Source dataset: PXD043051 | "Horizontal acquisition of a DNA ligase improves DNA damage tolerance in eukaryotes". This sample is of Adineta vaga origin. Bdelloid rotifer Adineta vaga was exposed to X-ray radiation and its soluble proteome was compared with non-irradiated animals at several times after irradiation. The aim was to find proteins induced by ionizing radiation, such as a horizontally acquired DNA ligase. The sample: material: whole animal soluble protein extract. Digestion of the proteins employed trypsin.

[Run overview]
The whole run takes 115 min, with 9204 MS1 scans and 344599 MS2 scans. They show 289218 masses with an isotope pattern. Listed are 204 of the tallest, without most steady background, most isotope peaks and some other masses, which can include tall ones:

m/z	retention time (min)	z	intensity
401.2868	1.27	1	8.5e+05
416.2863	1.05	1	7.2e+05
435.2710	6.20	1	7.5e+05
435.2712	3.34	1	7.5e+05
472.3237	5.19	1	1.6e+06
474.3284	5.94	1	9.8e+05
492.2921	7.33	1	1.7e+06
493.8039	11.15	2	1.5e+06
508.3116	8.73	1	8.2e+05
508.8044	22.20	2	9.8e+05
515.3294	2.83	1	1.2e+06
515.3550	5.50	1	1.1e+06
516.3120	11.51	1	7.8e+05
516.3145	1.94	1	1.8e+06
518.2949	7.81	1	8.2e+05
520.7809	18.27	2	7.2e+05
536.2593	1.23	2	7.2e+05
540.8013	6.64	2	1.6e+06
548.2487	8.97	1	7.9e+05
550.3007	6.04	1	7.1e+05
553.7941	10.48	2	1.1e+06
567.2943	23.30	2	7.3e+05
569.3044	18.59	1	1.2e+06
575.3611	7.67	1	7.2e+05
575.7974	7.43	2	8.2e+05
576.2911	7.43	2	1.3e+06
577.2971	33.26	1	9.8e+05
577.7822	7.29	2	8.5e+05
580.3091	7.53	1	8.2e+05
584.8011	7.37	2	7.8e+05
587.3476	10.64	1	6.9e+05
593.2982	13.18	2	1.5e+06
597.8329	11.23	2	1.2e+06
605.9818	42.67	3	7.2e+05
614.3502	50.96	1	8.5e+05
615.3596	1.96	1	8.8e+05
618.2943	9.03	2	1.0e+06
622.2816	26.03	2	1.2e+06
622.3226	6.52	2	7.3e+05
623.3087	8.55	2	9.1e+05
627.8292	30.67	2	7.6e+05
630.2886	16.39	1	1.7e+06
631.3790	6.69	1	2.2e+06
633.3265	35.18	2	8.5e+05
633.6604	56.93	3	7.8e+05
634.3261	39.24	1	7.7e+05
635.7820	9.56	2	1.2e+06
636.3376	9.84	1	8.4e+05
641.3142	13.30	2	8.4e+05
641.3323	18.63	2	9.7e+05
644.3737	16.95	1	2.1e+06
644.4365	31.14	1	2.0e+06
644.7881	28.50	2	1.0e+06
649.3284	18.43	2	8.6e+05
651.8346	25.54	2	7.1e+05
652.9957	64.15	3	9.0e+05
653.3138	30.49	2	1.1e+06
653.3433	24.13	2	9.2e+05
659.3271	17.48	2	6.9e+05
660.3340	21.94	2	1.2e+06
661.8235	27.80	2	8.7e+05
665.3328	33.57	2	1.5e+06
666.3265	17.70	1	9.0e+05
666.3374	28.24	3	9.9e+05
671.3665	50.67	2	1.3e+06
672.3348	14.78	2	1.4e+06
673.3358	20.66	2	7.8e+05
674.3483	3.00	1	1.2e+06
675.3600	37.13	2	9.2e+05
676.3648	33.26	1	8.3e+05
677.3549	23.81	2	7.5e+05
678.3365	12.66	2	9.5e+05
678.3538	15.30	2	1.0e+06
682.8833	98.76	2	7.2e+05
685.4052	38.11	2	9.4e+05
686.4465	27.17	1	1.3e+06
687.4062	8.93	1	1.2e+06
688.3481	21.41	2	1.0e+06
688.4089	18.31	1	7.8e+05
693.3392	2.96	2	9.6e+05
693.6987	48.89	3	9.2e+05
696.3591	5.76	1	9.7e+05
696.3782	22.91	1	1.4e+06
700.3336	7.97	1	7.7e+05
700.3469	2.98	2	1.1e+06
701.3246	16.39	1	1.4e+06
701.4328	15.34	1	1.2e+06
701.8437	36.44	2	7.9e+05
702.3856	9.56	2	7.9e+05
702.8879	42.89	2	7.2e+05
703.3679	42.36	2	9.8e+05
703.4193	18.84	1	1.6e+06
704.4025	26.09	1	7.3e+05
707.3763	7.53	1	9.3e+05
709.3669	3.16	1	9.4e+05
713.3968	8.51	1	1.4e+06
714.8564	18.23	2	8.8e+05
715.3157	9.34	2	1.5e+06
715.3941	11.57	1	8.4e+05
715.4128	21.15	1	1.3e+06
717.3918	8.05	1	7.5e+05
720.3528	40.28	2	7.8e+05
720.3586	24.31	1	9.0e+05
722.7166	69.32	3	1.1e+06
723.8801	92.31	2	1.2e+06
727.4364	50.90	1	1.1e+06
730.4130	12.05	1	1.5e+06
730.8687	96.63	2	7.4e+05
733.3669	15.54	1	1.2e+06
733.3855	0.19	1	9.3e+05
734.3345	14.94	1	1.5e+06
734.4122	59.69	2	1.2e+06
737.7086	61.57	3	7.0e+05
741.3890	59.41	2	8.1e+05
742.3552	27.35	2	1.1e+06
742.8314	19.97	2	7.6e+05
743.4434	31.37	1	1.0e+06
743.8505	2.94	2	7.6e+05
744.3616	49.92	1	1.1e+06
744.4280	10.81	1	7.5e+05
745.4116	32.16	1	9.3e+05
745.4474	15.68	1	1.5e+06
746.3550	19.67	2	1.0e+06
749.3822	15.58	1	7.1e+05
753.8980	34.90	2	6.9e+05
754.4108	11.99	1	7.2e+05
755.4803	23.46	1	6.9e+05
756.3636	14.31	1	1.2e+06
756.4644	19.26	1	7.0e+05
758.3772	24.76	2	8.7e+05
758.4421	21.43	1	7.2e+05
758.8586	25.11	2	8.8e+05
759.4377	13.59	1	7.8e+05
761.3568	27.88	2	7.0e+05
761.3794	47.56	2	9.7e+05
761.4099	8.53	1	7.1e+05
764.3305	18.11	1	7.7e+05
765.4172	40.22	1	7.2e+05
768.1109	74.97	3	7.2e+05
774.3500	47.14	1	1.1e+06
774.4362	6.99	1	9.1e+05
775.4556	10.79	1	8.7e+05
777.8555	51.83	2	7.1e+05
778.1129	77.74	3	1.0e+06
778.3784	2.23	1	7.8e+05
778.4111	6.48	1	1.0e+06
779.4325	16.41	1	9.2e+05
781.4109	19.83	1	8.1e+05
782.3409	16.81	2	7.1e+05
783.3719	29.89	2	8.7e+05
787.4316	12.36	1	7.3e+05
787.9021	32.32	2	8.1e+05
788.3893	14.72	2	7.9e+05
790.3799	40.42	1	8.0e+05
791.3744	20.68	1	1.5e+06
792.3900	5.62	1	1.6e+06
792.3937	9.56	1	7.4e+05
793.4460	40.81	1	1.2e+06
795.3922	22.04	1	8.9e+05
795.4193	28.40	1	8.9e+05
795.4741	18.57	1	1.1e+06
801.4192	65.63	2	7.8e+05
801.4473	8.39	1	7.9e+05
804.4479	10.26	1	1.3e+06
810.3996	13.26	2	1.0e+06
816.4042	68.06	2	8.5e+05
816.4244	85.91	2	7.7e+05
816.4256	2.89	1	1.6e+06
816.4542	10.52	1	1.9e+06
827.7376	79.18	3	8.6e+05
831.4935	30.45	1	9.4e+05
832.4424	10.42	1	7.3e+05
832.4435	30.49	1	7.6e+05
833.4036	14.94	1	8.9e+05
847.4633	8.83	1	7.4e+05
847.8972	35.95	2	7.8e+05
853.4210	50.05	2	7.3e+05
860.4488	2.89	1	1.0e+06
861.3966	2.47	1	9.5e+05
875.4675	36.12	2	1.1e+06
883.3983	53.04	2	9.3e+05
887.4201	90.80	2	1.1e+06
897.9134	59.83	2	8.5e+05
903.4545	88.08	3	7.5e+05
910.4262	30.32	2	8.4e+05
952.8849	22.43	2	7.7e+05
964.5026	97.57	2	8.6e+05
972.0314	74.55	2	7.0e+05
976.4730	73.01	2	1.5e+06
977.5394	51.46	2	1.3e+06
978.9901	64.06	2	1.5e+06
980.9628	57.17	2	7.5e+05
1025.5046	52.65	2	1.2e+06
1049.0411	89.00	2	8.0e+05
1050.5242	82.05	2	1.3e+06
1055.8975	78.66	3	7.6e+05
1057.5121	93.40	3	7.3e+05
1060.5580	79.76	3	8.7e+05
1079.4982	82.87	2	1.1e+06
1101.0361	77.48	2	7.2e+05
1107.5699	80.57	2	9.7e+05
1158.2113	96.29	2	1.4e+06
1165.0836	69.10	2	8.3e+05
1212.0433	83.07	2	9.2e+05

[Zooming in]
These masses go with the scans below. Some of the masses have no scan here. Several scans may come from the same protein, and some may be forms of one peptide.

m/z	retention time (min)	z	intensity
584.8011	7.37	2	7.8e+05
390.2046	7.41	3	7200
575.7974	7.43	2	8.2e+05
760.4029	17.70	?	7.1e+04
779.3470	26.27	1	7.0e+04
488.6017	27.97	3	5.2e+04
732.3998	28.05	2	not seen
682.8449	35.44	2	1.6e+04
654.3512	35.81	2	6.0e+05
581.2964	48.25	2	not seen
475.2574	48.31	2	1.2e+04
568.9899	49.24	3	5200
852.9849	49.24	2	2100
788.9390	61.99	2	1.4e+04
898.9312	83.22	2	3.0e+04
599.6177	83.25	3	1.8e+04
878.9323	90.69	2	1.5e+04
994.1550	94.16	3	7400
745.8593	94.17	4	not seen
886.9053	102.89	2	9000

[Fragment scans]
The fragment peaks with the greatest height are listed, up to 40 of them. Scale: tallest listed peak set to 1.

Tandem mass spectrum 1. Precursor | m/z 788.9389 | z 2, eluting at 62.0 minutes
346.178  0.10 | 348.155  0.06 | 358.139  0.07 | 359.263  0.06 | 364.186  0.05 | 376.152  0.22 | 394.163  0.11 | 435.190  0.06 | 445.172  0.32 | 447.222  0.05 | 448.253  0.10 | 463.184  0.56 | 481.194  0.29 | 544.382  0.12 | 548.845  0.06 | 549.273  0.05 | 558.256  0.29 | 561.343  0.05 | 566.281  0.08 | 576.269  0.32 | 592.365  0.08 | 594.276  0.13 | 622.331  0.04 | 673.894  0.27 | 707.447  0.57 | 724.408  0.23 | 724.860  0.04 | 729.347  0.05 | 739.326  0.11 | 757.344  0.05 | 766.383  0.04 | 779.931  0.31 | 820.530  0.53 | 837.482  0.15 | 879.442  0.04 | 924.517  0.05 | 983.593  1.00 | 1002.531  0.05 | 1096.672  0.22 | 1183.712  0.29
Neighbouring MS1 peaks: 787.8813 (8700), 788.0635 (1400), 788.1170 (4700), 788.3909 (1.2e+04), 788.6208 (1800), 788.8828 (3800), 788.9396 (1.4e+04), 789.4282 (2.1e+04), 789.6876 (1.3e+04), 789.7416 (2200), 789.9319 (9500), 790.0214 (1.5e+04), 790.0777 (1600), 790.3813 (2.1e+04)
Fragment matches:
359.263	y3 +VLK
544.382	y4 +K(+57.02)
707.447	y5 +Y
820.530	y6 +I
983.593	y7 +Y
1096.672	y8 +I
548.845	y8^2+
1183.712	y9 +S
592.365	y9^2+
673.894	y10^2+ +Y
724.408	y11^2+ +T
394.163	b3 +ETY
481.194	b4 +S
594.276	b5 +I
757.344	b6 +Y
376.152	b3-18
463.184	b4-18
576.269	b5-18
739.326	b6-18
566.281	a5
729.347	a6
779.931	precursor-18^2+
346.178	internal YSI-18
364.186	internal YSI
448.253	internal YK(+57.02)V
561.343	internal IYK(+57.02)V
Peptide: ETYSIYIYK(+57.02)VLK (0.90)
From: Histone H2B (VCS650_LOCUS16817, A0A814JND8, Adineta steineri)

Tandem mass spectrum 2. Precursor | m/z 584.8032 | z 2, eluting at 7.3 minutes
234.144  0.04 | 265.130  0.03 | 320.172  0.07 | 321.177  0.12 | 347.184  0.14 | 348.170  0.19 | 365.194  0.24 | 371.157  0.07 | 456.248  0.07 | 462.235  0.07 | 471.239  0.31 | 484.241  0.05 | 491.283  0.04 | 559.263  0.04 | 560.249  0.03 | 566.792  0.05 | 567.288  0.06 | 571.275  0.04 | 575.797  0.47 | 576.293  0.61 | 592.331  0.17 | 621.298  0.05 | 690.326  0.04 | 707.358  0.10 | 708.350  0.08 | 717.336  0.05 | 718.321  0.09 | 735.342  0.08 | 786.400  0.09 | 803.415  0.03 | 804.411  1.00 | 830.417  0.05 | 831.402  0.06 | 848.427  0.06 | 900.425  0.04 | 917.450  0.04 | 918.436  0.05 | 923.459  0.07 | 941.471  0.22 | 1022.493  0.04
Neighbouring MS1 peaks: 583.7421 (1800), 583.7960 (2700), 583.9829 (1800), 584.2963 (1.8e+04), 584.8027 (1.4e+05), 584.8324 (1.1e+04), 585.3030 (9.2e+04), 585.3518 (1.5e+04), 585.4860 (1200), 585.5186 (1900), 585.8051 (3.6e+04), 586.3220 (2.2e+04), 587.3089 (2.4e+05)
Fragment matches:
234.144	y2 +SK
321.177	y3 +S
491.283	y5 +GI
592.331	y6 +T
707.358	y7 +D
804.411	y8 +P
941.471	y9 +H
471.239	y9^2+
365.194	b3 +QVH
735.342	b7
848.427	b8 +I
1022.493	b10 +SS
690.326	y7-17
786.400	y8-18
923.459	y9-18
462.235	y9-18^2+
347.184	b3-18
348.170	b3-17
559.263	b5-18
560.249	b5-17
717.336	b7-18
718.321	b7-17
830.417	b8-18
831.402	b8-17
917.450	b9-18
918.436	b9-17
575.797	precursor-18^2+
576.293	precursor-17^2+
371.157	internal PDTG
484.241	internal PDTGI
571.275	internal PDTGIS
Peptide: QVHPDTGISSK (0.99)
From: Histone H2B (VCS650_LOCUS16817, A0A814JND8, Adineta steineri)

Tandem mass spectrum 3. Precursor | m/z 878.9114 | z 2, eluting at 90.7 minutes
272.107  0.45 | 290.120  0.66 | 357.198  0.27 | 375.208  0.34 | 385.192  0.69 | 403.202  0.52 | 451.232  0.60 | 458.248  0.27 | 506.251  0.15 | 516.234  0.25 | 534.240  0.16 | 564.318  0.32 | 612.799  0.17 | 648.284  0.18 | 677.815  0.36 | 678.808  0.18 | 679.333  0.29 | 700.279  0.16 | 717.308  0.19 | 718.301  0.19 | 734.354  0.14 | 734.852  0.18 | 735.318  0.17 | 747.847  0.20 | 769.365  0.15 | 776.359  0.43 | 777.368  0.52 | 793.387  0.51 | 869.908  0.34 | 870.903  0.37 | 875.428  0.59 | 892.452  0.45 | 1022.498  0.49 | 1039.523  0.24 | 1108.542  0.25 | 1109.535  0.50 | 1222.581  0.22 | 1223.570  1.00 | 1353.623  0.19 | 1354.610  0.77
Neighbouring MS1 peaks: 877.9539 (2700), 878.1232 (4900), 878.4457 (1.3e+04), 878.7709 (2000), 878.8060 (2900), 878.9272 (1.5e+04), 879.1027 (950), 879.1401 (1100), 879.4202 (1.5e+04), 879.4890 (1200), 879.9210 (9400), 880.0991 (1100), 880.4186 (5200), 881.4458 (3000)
Fragment matches: none
Peptide: none found

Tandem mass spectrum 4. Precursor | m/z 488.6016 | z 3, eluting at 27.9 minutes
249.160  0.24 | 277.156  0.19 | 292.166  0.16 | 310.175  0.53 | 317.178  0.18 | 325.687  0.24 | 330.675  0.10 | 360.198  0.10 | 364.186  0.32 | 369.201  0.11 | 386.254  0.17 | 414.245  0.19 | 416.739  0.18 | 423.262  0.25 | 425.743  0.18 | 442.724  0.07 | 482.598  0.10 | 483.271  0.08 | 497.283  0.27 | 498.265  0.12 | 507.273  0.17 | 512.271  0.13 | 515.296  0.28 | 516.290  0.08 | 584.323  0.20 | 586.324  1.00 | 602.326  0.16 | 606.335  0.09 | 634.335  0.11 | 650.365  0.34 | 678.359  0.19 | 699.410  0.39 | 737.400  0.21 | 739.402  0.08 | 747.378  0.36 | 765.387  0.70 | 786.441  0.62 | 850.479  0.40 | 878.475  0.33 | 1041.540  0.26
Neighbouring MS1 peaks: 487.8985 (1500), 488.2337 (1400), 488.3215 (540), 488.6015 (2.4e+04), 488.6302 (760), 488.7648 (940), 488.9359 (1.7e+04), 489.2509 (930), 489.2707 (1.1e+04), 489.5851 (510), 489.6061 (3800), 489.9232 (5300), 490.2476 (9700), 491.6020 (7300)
Fragment matches:
310.175	y2 +YK
423.262	y3 +I
586.324	y4 +Y
699.410	y5 +I
786.441	y6 +S
414.245	b3 +RKE
515.296	b4 +T
678.359	b5 +Y
765.387	b6 +S
878.475	b7 +I
1041.540	b8 +Y
292.166	y2-18
497.283	b4-18
498.265	b4-17
330.675	b5-18^2+
747.378	b6-18
512.271	b8-18^2+
386.254	a3
650.365	a5
737.400	a6
850.479	a7
482.598	precursor-18^3+
249.160	internal IY-28
277.156	internal IY
364.186	internal YSI
Peptide: RKETYSIYIYK (0.99)
From: Histone H2B (VCS650_LOCUS16817, A0A814JND8, Adineta steineri)

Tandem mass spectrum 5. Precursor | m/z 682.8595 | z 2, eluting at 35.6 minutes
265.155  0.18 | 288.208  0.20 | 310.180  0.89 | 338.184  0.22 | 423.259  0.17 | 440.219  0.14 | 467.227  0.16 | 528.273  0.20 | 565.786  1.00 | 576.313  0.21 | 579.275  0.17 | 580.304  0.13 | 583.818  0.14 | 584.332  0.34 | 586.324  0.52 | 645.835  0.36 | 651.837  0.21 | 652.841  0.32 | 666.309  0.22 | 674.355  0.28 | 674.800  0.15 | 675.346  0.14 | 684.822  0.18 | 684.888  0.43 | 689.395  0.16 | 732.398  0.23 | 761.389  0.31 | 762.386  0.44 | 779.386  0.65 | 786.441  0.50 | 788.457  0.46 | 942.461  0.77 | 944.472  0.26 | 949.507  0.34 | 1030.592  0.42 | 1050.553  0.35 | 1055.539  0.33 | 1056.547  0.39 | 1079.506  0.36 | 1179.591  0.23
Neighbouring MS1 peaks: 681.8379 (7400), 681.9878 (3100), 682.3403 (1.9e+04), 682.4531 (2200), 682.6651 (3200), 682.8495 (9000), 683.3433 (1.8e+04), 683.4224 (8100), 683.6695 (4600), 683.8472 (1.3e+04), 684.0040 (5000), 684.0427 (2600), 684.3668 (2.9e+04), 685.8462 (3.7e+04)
Relative to scan 4, the neutral mass is about 99.08 Da lighter. Recurring here: scan 4's y2, y3, y4 and y6. Moved by the same mass: scan 4's b5 to 579.275 (b4 here), b6 to 666.309 (b5 here), b7 to 779.386 (b6 here), b8 to 942.461 (b7 here).
Fragment matches:
310.180	y2 +YK
423.259	y3 +I
586.324	y4 +Y
786.441	y6 +SI
949.507	y7 +Y
1050.553	y8 +T
1179.591	y9 +E
579.275	b4
666.309	b5 +S
779.386	b6 +I
942.461	b7 +Y
1055.539	b8 +I
528.273	b8^2+
761.389	b6-18
674.355	precursor-17^2+
440.219	internal YIY
1056.547	b8 M+1
Peptide: K(+57.02)ETYSIYIYK (0.90)
From: Histone H2B (VCS650_LOCUS16817, A0A814JND8, Adineta steineri)

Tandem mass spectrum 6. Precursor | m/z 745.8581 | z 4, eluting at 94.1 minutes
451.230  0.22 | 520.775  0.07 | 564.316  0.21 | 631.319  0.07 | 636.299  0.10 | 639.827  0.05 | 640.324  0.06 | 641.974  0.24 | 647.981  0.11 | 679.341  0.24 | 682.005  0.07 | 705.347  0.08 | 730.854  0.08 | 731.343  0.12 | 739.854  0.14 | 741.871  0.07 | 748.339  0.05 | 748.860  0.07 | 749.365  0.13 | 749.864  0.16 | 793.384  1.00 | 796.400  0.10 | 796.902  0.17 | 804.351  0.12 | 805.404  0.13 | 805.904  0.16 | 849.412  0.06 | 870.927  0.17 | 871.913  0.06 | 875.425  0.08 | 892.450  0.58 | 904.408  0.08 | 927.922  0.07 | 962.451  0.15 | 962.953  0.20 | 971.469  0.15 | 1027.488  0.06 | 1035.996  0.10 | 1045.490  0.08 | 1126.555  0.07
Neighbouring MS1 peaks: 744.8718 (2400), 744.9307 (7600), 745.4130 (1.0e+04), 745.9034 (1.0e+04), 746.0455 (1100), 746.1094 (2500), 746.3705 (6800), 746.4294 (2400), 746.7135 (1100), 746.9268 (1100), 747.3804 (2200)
Fragment matches:
451.230	y3 +FER
564.316	y4 +I
679.341	y5 +D
793.384	y6 +N
892.450	y7 +V
1126.555	y9 +SF
749.365	y19^3+
639.827	b12^2+
705.347	b13^2+ +M
748.860	b14^2+ +S
805.404	b15^2+ +I
870.927	b16^2+ +M
971.469	b18^2+ +NS
647.981	b18^3+
875.425	y7-17
631.319	b12-17^2+
739.854	b14-18^2+
796.400	b15-18^2+
962.451	b18-18^2+
962.953	b18-17^2+
1035.996	b19-18^2+
640.324	b12^2+ M+1
796.902	b15-18^2+ M+1
805.904	b15^2+ M+1
Peptide: QVHPDTGISSK(+57.02)AMSIMNSFVNDIFER (0.45) / QVH(+57.02)PDTGISSKAMSIMNSFVNDIFER (0.10) / (+57.02)-QVHPDTGISSKAMSIMNSFVNDIFER (0.05)
The peaks do not settle the modification site.
From: Histone H2B (VCS650_LOCUS16817, A0A814JND8, Adineta steineri), if the peptide is right

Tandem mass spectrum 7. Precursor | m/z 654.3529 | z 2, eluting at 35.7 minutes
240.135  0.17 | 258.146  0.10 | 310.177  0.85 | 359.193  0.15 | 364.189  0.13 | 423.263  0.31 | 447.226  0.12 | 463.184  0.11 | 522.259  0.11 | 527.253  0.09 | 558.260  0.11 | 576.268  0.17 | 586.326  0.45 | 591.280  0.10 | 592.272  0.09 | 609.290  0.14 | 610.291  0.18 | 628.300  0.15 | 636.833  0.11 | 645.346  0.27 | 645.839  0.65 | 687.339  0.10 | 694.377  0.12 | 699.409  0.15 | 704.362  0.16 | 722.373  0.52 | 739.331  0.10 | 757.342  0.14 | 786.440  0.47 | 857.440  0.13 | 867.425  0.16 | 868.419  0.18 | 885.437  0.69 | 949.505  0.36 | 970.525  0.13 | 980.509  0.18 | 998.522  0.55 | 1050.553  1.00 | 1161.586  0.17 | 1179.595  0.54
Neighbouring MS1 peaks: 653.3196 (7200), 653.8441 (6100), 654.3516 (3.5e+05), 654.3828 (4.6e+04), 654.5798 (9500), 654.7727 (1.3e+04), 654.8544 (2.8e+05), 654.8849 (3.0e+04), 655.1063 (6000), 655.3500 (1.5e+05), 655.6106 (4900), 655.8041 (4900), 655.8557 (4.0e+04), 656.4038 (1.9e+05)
Relative to scan 5, the neutral mass is about 57.01 Da lighter. The peaks in common include that scan's y2, y3, y4, y6, y7, y8 and y9. Shifted by that mass: that scan's b4 to 522.259, b5 to 609.290, b6 to 722.373, b7 to 885.437, b8 to 998.522.
Fragment matches:
310.177	y2 +YK
423.263	y3 +I
586.326	y4 +Y
699.409	y5 +I
786.440	y6 +S
949.505	y7 +Y
1050.553	y8 +T
1179.595	y9 +E
258.146	b2 +KE
359.193	b3 +T
522.259	b4 +Y
609.290	b5 +S
722.373	b6 +I
885.437	b7 +Y
998.522	b8 +I
1161.586	b9 +Y
240.135	b2-18
591.280	b5-18
704.362	b6-18
867.425	b7-18
868.419	b7-17
980.509	b8-18
694.377	a6
857.440	a7
970.525	a8
645.346	precursor-18^2+
645.839	precursor-17^2+
364.189	internal YSI
527.253	internal YSIY
Peptide: KETYSIYIYK (0.99)
From: Histone H2B (VCS650_LOCUS16817, A0A814JND8, Adineta steineri)

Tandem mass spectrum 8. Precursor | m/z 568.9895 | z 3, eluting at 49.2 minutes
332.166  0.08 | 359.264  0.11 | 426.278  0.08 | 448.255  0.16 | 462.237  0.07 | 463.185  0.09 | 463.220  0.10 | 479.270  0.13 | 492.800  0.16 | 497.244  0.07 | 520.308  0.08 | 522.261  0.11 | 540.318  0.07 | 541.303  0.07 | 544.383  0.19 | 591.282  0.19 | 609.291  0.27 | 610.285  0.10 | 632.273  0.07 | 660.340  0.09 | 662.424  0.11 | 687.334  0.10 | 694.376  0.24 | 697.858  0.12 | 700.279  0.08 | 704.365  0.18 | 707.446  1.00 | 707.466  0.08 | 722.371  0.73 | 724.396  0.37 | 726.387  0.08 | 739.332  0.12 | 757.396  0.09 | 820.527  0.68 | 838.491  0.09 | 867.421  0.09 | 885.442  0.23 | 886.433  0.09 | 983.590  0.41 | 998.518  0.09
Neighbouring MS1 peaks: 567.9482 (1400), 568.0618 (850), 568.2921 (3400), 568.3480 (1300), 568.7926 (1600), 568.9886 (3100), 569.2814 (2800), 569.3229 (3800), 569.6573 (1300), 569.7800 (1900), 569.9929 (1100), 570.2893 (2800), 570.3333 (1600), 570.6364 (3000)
Against scan 1, the neutral mass is about 128.08 Da heavier. Shared peaks include that scan's y3, y4, y5, y6 and y7. Moved by the same mass: that scan's b4 to 609.291 (b5 here), b5 to 722.371 (b6 here), b6 to 885.442 (b7 here).
Fragment matches:
359.264	y3 +VLK
544.383	y4 +K(+57.02)
707.446	y5 +Y
820.527	y6 +I
983.590	y7 +Y
522.261	b4
609.291	b5 +S
722.371	b6 +I
885.442	b7 +Y
998.518	b8 +I
591.282	b5-18
704.365	b6-18
867.421	b7-18
694.376	a6
448.255	internal YK(+57.02)V
Peptide: KETYSIYIYK(+57.02)VLK (0.85)
From: Histone H2B (VCS650_LOCUS16817, A0A814JND8, Adineta steineri)

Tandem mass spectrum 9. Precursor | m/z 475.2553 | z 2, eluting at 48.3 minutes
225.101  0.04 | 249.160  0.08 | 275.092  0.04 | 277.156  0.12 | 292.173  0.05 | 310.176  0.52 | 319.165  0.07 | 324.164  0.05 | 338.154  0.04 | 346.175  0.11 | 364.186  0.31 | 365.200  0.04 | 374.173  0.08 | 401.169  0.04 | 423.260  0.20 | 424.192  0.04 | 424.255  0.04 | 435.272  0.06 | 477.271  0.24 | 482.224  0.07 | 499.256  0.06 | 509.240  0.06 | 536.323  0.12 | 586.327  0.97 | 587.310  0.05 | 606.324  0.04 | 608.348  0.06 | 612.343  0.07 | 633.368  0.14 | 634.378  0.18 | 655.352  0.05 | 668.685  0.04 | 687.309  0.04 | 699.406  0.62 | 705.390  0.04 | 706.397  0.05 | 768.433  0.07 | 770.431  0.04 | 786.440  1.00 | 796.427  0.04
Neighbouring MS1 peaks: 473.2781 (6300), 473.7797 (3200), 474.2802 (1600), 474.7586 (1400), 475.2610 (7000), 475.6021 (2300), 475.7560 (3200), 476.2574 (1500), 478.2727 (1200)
Relative to scan 7, this peptide measures about 358.20 Da lighter. Recurring here: that scan's y2, y3, y4, y5 and y6. Moved by the same mass: that scan's b6 to 364.186 (b3 here).
Fragment matches:
310.176	y2 +YK
423.260	y3 +I
586.327	y4 +Y
699.406	y5 +I
786.440	y6 +S
364.186	b3 +YSI
768.433	y6-18
346.175	b3-18
509.240	b4-18
249.160	internal IY-28
277.156	internal IY
477.271	internal SIYI
Peptide: YSIYIYK (0.99)
From: Histone H2B (VCS650_LOCUS16817, A0A814JND8, Adineta steineri)

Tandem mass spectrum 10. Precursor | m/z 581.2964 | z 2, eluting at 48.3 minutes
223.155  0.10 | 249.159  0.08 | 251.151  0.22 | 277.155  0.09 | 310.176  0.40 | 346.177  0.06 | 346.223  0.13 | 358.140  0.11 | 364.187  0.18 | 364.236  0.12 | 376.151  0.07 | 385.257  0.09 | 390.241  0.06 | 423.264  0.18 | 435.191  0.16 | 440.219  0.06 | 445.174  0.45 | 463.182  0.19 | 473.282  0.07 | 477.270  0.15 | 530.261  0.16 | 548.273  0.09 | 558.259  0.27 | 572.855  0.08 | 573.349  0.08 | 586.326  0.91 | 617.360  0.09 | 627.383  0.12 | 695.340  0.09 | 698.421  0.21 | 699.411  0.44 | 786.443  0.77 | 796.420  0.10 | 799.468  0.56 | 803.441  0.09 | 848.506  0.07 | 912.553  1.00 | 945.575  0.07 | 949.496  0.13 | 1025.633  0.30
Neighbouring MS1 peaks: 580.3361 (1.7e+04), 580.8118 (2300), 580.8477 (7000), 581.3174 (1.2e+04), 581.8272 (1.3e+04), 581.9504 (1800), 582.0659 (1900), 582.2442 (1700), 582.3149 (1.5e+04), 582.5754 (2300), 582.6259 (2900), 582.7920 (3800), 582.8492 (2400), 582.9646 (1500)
Relative to scan 7, this peptide measures about 146.11 Da lighter. The peaks in common include scan 7's y2, y3, y4, y5, y6 and y7. Moved by the same mass: that scan's b4 to 376.151 (b3 here), b5 to 463.182 (b4 here).
Fragment matches:
310.176	y2 +YK
423.264	y3 +I
586.326	y4 +Y
699.411	y5 +I
786.443	y6 +S
949.496	y7 +Y
376.151	b3 +(-18.01)-ETY
463.182	b4 +S
358.140	b3-18
445.174	b4-18
558.259	b5-18
435.191	a4
249.159	internal IY-28
277.155	internal IY
346.177	internal YSI-18
364.187	internal YSI
390.241	internal IYI
440.219	internal YIY
477.270	internal SIYI
Peptide: (-18.01)-ETYSIYIYK (0.70)
From: Histone H2B (VCS650_LOCUS16817, A0A814JND8, Adineta steineri), if the peptide is right

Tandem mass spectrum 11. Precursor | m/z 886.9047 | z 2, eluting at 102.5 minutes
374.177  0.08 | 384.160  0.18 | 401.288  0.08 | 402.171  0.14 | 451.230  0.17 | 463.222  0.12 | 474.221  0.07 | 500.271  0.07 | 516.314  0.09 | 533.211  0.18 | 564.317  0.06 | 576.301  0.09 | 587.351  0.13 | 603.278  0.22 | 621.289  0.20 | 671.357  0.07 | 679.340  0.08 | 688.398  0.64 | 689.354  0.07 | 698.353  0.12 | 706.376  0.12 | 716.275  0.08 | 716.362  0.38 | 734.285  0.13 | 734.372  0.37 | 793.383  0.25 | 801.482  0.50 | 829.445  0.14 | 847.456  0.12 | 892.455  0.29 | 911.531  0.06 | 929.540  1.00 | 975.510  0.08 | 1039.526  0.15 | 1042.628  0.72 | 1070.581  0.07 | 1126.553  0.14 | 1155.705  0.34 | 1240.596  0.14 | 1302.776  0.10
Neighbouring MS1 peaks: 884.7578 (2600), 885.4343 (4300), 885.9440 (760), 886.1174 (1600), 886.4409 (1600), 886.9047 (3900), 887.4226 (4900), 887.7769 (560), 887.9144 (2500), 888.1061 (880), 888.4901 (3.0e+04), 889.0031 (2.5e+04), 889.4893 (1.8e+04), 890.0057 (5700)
Fragment matches: none
Peptide: not identified

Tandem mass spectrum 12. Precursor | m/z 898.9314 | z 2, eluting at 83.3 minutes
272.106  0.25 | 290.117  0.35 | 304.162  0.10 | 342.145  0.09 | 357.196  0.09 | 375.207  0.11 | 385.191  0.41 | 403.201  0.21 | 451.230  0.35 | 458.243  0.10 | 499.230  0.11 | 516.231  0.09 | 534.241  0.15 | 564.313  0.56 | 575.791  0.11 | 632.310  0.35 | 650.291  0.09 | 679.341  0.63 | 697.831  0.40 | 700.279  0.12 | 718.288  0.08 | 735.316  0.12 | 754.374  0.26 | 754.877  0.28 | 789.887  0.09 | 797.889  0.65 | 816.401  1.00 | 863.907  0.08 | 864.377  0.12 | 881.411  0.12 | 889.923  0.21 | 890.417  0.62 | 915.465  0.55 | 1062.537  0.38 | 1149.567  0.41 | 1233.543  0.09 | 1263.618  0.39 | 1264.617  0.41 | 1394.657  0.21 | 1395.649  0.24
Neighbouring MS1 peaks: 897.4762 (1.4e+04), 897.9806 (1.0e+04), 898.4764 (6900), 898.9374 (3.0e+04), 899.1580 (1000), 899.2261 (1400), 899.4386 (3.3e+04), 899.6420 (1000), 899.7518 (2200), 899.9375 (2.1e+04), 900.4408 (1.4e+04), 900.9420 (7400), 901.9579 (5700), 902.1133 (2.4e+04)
Fragment matches:
304.162	y2 +ER
451.230	y3 +F
564.313	y4 +I
679.341	y5 +D
816.401	y6 +H
915.465	y7 +V
458.243	y7^2+
1062.537	y8 +F
1149.567	y9 +S
1263.618	y10 +N
632.310	y10^2+
1394.657	y11 +M
697.831	y11^2+
754.374	y12^2+ +I
797.889	y13^2+ +S
290.117	b3 +AMS
403.201	b4 +I
534.241	b5 +M
735.316	b7 +NS
1233.543	b11
272.106	b3-18
385.191	b4-18
516.231	b5-18
718.288	b7-17
864.377	b8-18
375.207	a4
889.923	precursor-18^2+
890.417	precursor-17^2+
499.230	internal FVHD
754.877	y12^2+ M+1
1264.617	y10 M+1
1395.649	y11 M+1
Peptide: AMSIMNSFVHDIFER (0.99)
From: a variant or close relative of Histone H2B (VCS650_LOCUS16817, A0A814JND8, Adineta steineri)

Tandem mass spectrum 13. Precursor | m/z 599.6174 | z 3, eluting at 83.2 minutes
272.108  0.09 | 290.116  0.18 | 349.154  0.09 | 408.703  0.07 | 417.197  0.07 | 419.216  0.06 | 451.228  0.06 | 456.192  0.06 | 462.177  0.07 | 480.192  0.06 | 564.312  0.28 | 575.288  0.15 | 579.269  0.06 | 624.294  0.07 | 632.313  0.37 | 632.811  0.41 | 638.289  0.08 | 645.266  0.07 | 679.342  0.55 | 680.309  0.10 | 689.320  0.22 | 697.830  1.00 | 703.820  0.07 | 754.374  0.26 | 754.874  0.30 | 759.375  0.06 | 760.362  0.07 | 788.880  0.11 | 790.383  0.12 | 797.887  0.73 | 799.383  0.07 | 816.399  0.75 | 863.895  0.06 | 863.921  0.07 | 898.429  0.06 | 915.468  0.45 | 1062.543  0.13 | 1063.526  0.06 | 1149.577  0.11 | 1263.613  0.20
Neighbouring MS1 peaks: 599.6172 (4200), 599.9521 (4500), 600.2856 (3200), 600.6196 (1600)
The same neutral mass as scan 12, at another charge and at about the same time. Shared peaks include scan 12's y7, y8, y9, y10, y10^2+, y11^2+, y12^2+ and y13^2+.
Fragment matches:
451.228	y3 +FER
564.312	y4 +I
679.342	y5 +D
816.399	y6 +H
408.703	y6^2+
915.468	y7 +V
1062.543	y8 +F
1149.577	y9 +S
575.288	y9^2+
1263.613	y10 +N
632.313	y10^2+
697.830	y11^2+ +M
754.374	y12^2+ +I
797.887	y13^2+ +S
290.116	b3 +AMS
689.320	y11-17^2+
788.880	y13-18^2+
272.108	b3-18
480.192	internal MNSF
632.811	y10^2+ M+1
754.874	y12^2+ M+1
Peptide: AMSIMNSFVHDIFER (0.99)
From: a variant or close relative of Histone H2B (VCS650_LOCUS16817, A0A814JND8, Adineta steineri)

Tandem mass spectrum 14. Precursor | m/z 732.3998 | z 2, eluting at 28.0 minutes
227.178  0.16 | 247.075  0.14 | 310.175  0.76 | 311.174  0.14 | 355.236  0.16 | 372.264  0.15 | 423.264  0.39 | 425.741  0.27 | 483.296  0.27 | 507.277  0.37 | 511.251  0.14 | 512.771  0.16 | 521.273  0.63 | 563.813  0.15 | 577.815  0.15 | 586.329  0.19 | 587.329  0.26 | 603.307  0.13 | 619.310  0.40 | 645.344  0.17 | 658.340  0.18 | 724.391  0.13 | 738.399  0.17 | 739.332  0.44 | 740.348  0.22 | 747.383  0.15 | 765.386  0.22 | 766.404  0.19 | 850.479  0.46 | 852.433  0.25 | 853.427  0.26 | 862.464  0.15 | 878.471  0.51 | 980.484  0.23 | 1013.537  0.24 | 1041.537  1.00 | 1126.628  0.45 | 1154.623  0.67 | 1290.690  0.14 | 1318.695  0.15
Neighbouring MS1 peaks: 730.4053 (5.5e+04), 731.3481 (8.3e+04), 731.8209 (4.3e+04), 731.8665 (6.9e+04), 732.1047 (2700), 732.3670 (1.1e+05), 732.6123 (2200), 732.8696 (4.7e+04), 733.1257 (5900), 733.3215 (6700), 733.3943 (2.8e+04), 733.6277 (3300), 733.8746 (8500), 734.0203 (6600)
Same neutral mass as scan 4, at another charge and at about the same time. Recurring here: that scan's b6, b7, b8, y2, y3 and y4.
Fragment matches:
310.175	y2 +YK
423.264	y3 +I
586.329	y4 +Y
765.386	b6
878.471	b7 +I
1041.537	b8 +Y
521.273	b8^2+
1154.623	b9 +I
577.815	b9^2+
645.344	y10-18^2+
747.383	b6-18
850.479	a7
1013.537	a8
1126.628	a9
Peptide: RKETYSIYIYK (0.90)
From: Histone H2B (VCS650_LOCUS16817, A0A814JND8, Adineta steineri)

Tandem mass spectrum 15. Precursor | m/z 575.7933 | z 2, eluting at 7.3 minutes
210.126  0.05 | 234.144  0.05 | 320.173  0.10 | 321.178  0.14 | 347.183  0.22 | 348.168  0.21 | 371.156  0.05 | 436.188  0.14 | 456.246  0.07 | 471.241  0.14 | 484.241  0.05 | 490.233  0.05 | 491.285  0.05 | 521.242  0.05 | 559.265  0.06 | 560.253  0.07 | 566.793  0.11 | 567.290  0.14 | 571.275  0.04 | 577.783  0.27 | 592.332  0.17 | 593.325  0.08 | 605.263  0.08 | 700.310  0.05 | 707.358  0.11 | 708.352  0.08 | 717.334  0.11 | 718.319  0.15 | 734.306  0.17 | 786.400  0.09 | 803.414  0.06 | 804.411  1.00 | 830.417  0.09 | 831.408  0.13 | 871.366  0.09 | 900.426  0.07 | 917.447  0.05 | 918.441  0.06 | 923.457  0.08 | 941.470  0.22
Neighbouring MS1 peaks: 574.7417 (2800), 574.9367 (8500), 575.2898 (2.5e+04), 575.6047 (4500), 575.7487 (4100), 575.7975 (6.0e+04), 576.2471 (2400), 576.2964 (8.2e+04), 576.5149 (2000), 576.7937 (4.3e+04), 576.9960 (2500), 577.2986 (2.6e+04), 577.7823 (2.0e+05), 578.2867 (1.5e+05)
Fragment matches: none
Peptide: not identified

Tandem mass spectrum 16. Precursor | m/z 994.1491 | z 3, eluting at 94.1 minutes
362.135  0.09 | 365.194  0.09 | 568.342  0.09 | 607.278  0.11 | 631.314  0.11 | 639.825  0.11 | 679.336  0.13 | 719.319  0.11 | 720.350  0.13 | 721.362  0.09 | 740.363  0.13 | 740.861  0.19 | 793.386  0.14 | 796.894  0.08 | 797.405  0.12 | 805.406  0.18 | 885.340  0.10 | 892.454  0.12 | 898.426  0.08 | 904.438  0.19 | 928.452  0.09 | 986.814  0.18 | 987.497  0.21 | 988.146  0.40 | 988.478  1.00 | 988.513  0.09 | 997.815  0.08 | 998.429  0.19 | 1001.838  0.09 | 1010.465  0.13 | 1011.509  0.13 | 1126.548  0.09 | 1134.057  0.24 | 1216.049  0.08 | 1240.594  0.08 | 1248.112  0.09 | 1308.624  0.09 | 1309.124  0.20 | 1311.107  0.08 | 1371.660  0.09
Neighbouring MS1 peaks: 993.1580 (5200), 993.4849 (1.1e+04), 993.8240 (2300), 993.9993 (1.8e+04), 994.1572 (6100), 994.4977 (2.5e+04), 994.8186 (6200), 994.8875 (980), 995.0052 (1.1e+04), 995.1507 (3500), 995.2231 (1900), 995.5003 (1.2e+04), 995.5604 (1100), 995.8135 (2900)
Fragment matches:
679.336	y5
793.386	y6 +N
892.454	y7 +V
1126.548	y9 +SF
1240.594	y10 +N
1308.624	y23^2+
365.194	b3 +QVH
639.825	b12^2+
805.406	b15^2+ +MSI
631.314	b12-17^2+
796.894	b15-17^2+
988.146	precursor-18^3+
988.478	precursor-17^3+
1309.124	y23^2+ M+1
Peptide: QVHPDTGISSK(+57.02)AMSIMNSFVNDIFER (0.30)
From: Histone H2B (VCS650_LOCUS16817, A0A814JND8, Adineta steineri), if the peptide is right

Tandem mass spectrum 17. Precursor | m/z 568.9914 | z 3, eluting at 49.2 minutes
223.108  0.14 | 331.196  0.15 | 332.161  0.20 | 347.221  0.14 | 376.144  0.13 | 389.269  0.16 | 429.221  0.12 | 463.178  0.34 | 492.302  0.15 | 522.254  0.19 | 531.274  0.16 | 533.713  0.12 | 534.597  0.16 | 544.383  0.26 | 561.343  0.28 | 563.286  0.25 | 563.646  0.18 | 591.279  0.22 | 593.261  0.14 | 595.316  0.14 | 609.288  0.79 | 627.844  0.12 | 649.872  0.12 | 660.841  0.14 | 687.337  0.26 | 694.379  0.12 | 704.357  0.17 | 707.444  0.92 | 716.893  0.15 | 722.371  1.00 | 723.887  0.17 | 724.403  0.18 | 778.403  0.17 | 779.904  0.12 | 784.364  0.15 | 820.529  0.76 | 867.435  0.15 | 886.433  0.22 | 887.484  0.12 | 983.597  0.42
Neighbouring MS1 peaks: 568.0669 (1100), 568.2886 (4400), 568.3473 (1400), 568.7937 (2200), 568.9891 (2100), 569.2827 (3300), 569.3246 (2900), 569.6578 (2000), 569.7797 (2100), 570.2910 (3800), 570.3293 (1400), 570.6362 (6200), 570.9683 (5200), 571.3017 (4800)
Same precursor as scan 8 and at about the same time. The peaks in common include scan 8's b4, b5, b6, y4, y5, y6 and y7.
Fragment matches:
544.383	y4
707.444	y5 +Y
820.529	y6 +I
983.597	y7 +Y
492.302	y7^2+
724.403	y11^2+
522.254	b4
609.288	b5 +S
722.371	b6 +I
591.279	b5-18
704.357	b6-18
867.435	b7-18
331.196	a3
694.379	a6
561.343	internal IYK(+57.02)V
Peptide: KETYSIYIYK(+57.02)VLK (0.65) / KETYSIYIYKVLK(+57.02) (0.10)
The peaks do not settle the modification site.
From: Histone H2B (VCS650_LOCUS16817, A0A814JND8, Adineta steineri), if the peptide is right

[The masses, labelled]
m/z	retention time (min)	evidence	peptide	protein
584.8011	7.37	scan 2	QVHPDTGISSK	Histone H2B (A0A814JND8)
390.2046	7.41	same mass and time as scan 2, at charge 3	QVHPDTGISSK	Histone H2B (A0A814JND8)
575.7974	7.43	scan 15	unassigned	-
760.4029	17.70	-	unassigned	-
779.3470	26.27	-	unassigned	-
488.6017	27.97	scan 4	RKETYSIYIYK	Histone H2B (A0A814JND8)
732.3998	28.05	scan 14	RKETYSIYIYK	Histone H2B (A0A814JND8)
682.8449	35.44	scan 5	K(+57.02)ETYSIYIYK	Histone H2B (A0A814JND8)
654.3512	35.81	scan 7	KETYSIYIYK	Histone H2B (A0A814JND8)
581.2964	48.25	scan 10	(-18.01)-ETYSIYIYK (uncertain)	Histone H2B (A0A814JND8), if the peptide is right
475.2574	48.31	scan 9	YSIYIYK	Histone H2B (A0A814JND8)
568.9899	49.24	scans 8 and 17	KETYSIYIYK(+57.02)VLK	Histone H2B (A0A814JND8)
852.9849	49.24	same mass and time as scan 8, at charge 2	KETYSIYIYK(+57.02)VLK	Histone H2B (A0A814JND8)
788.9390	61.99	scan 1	ETYSIYIYK(+57.02)VLK	Histone H2B (A0A814JND8)
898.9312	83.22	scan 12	AMSIMNSFVHDIFER	a variant or close relative of Histone H2B (A0A814JND8)
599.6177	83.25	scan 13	AMSIMNSFVHDIFER	a variant or close relative of Histone H2B (A0A814JND8)
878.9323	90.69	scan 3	unassigned	-
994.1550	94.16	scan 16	QVHPDTGISSK(+57.02)AMSIMNSFVNDIFER (only a guess)	Histone H2B (A0A814JND8), if the peptide is right
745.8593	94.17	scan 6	QVHPDTGISSK(+57.02)AMSIMNSFVNDIFER (only a guess)	Histone H2B (A0A814JND8), if the peptide is right
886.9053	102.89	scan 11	unassigned	-

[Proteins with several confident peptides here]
- Scans 1, 2, 4, 5, 7, 8, 9, 12, 13 and 14: 7 peptides of Histone H2B (VCS650_LOCUS16817, A0A814JND8, Adineta steineri) or of its close relatives. Scans 6, 10, 16 and 17 may belong here too.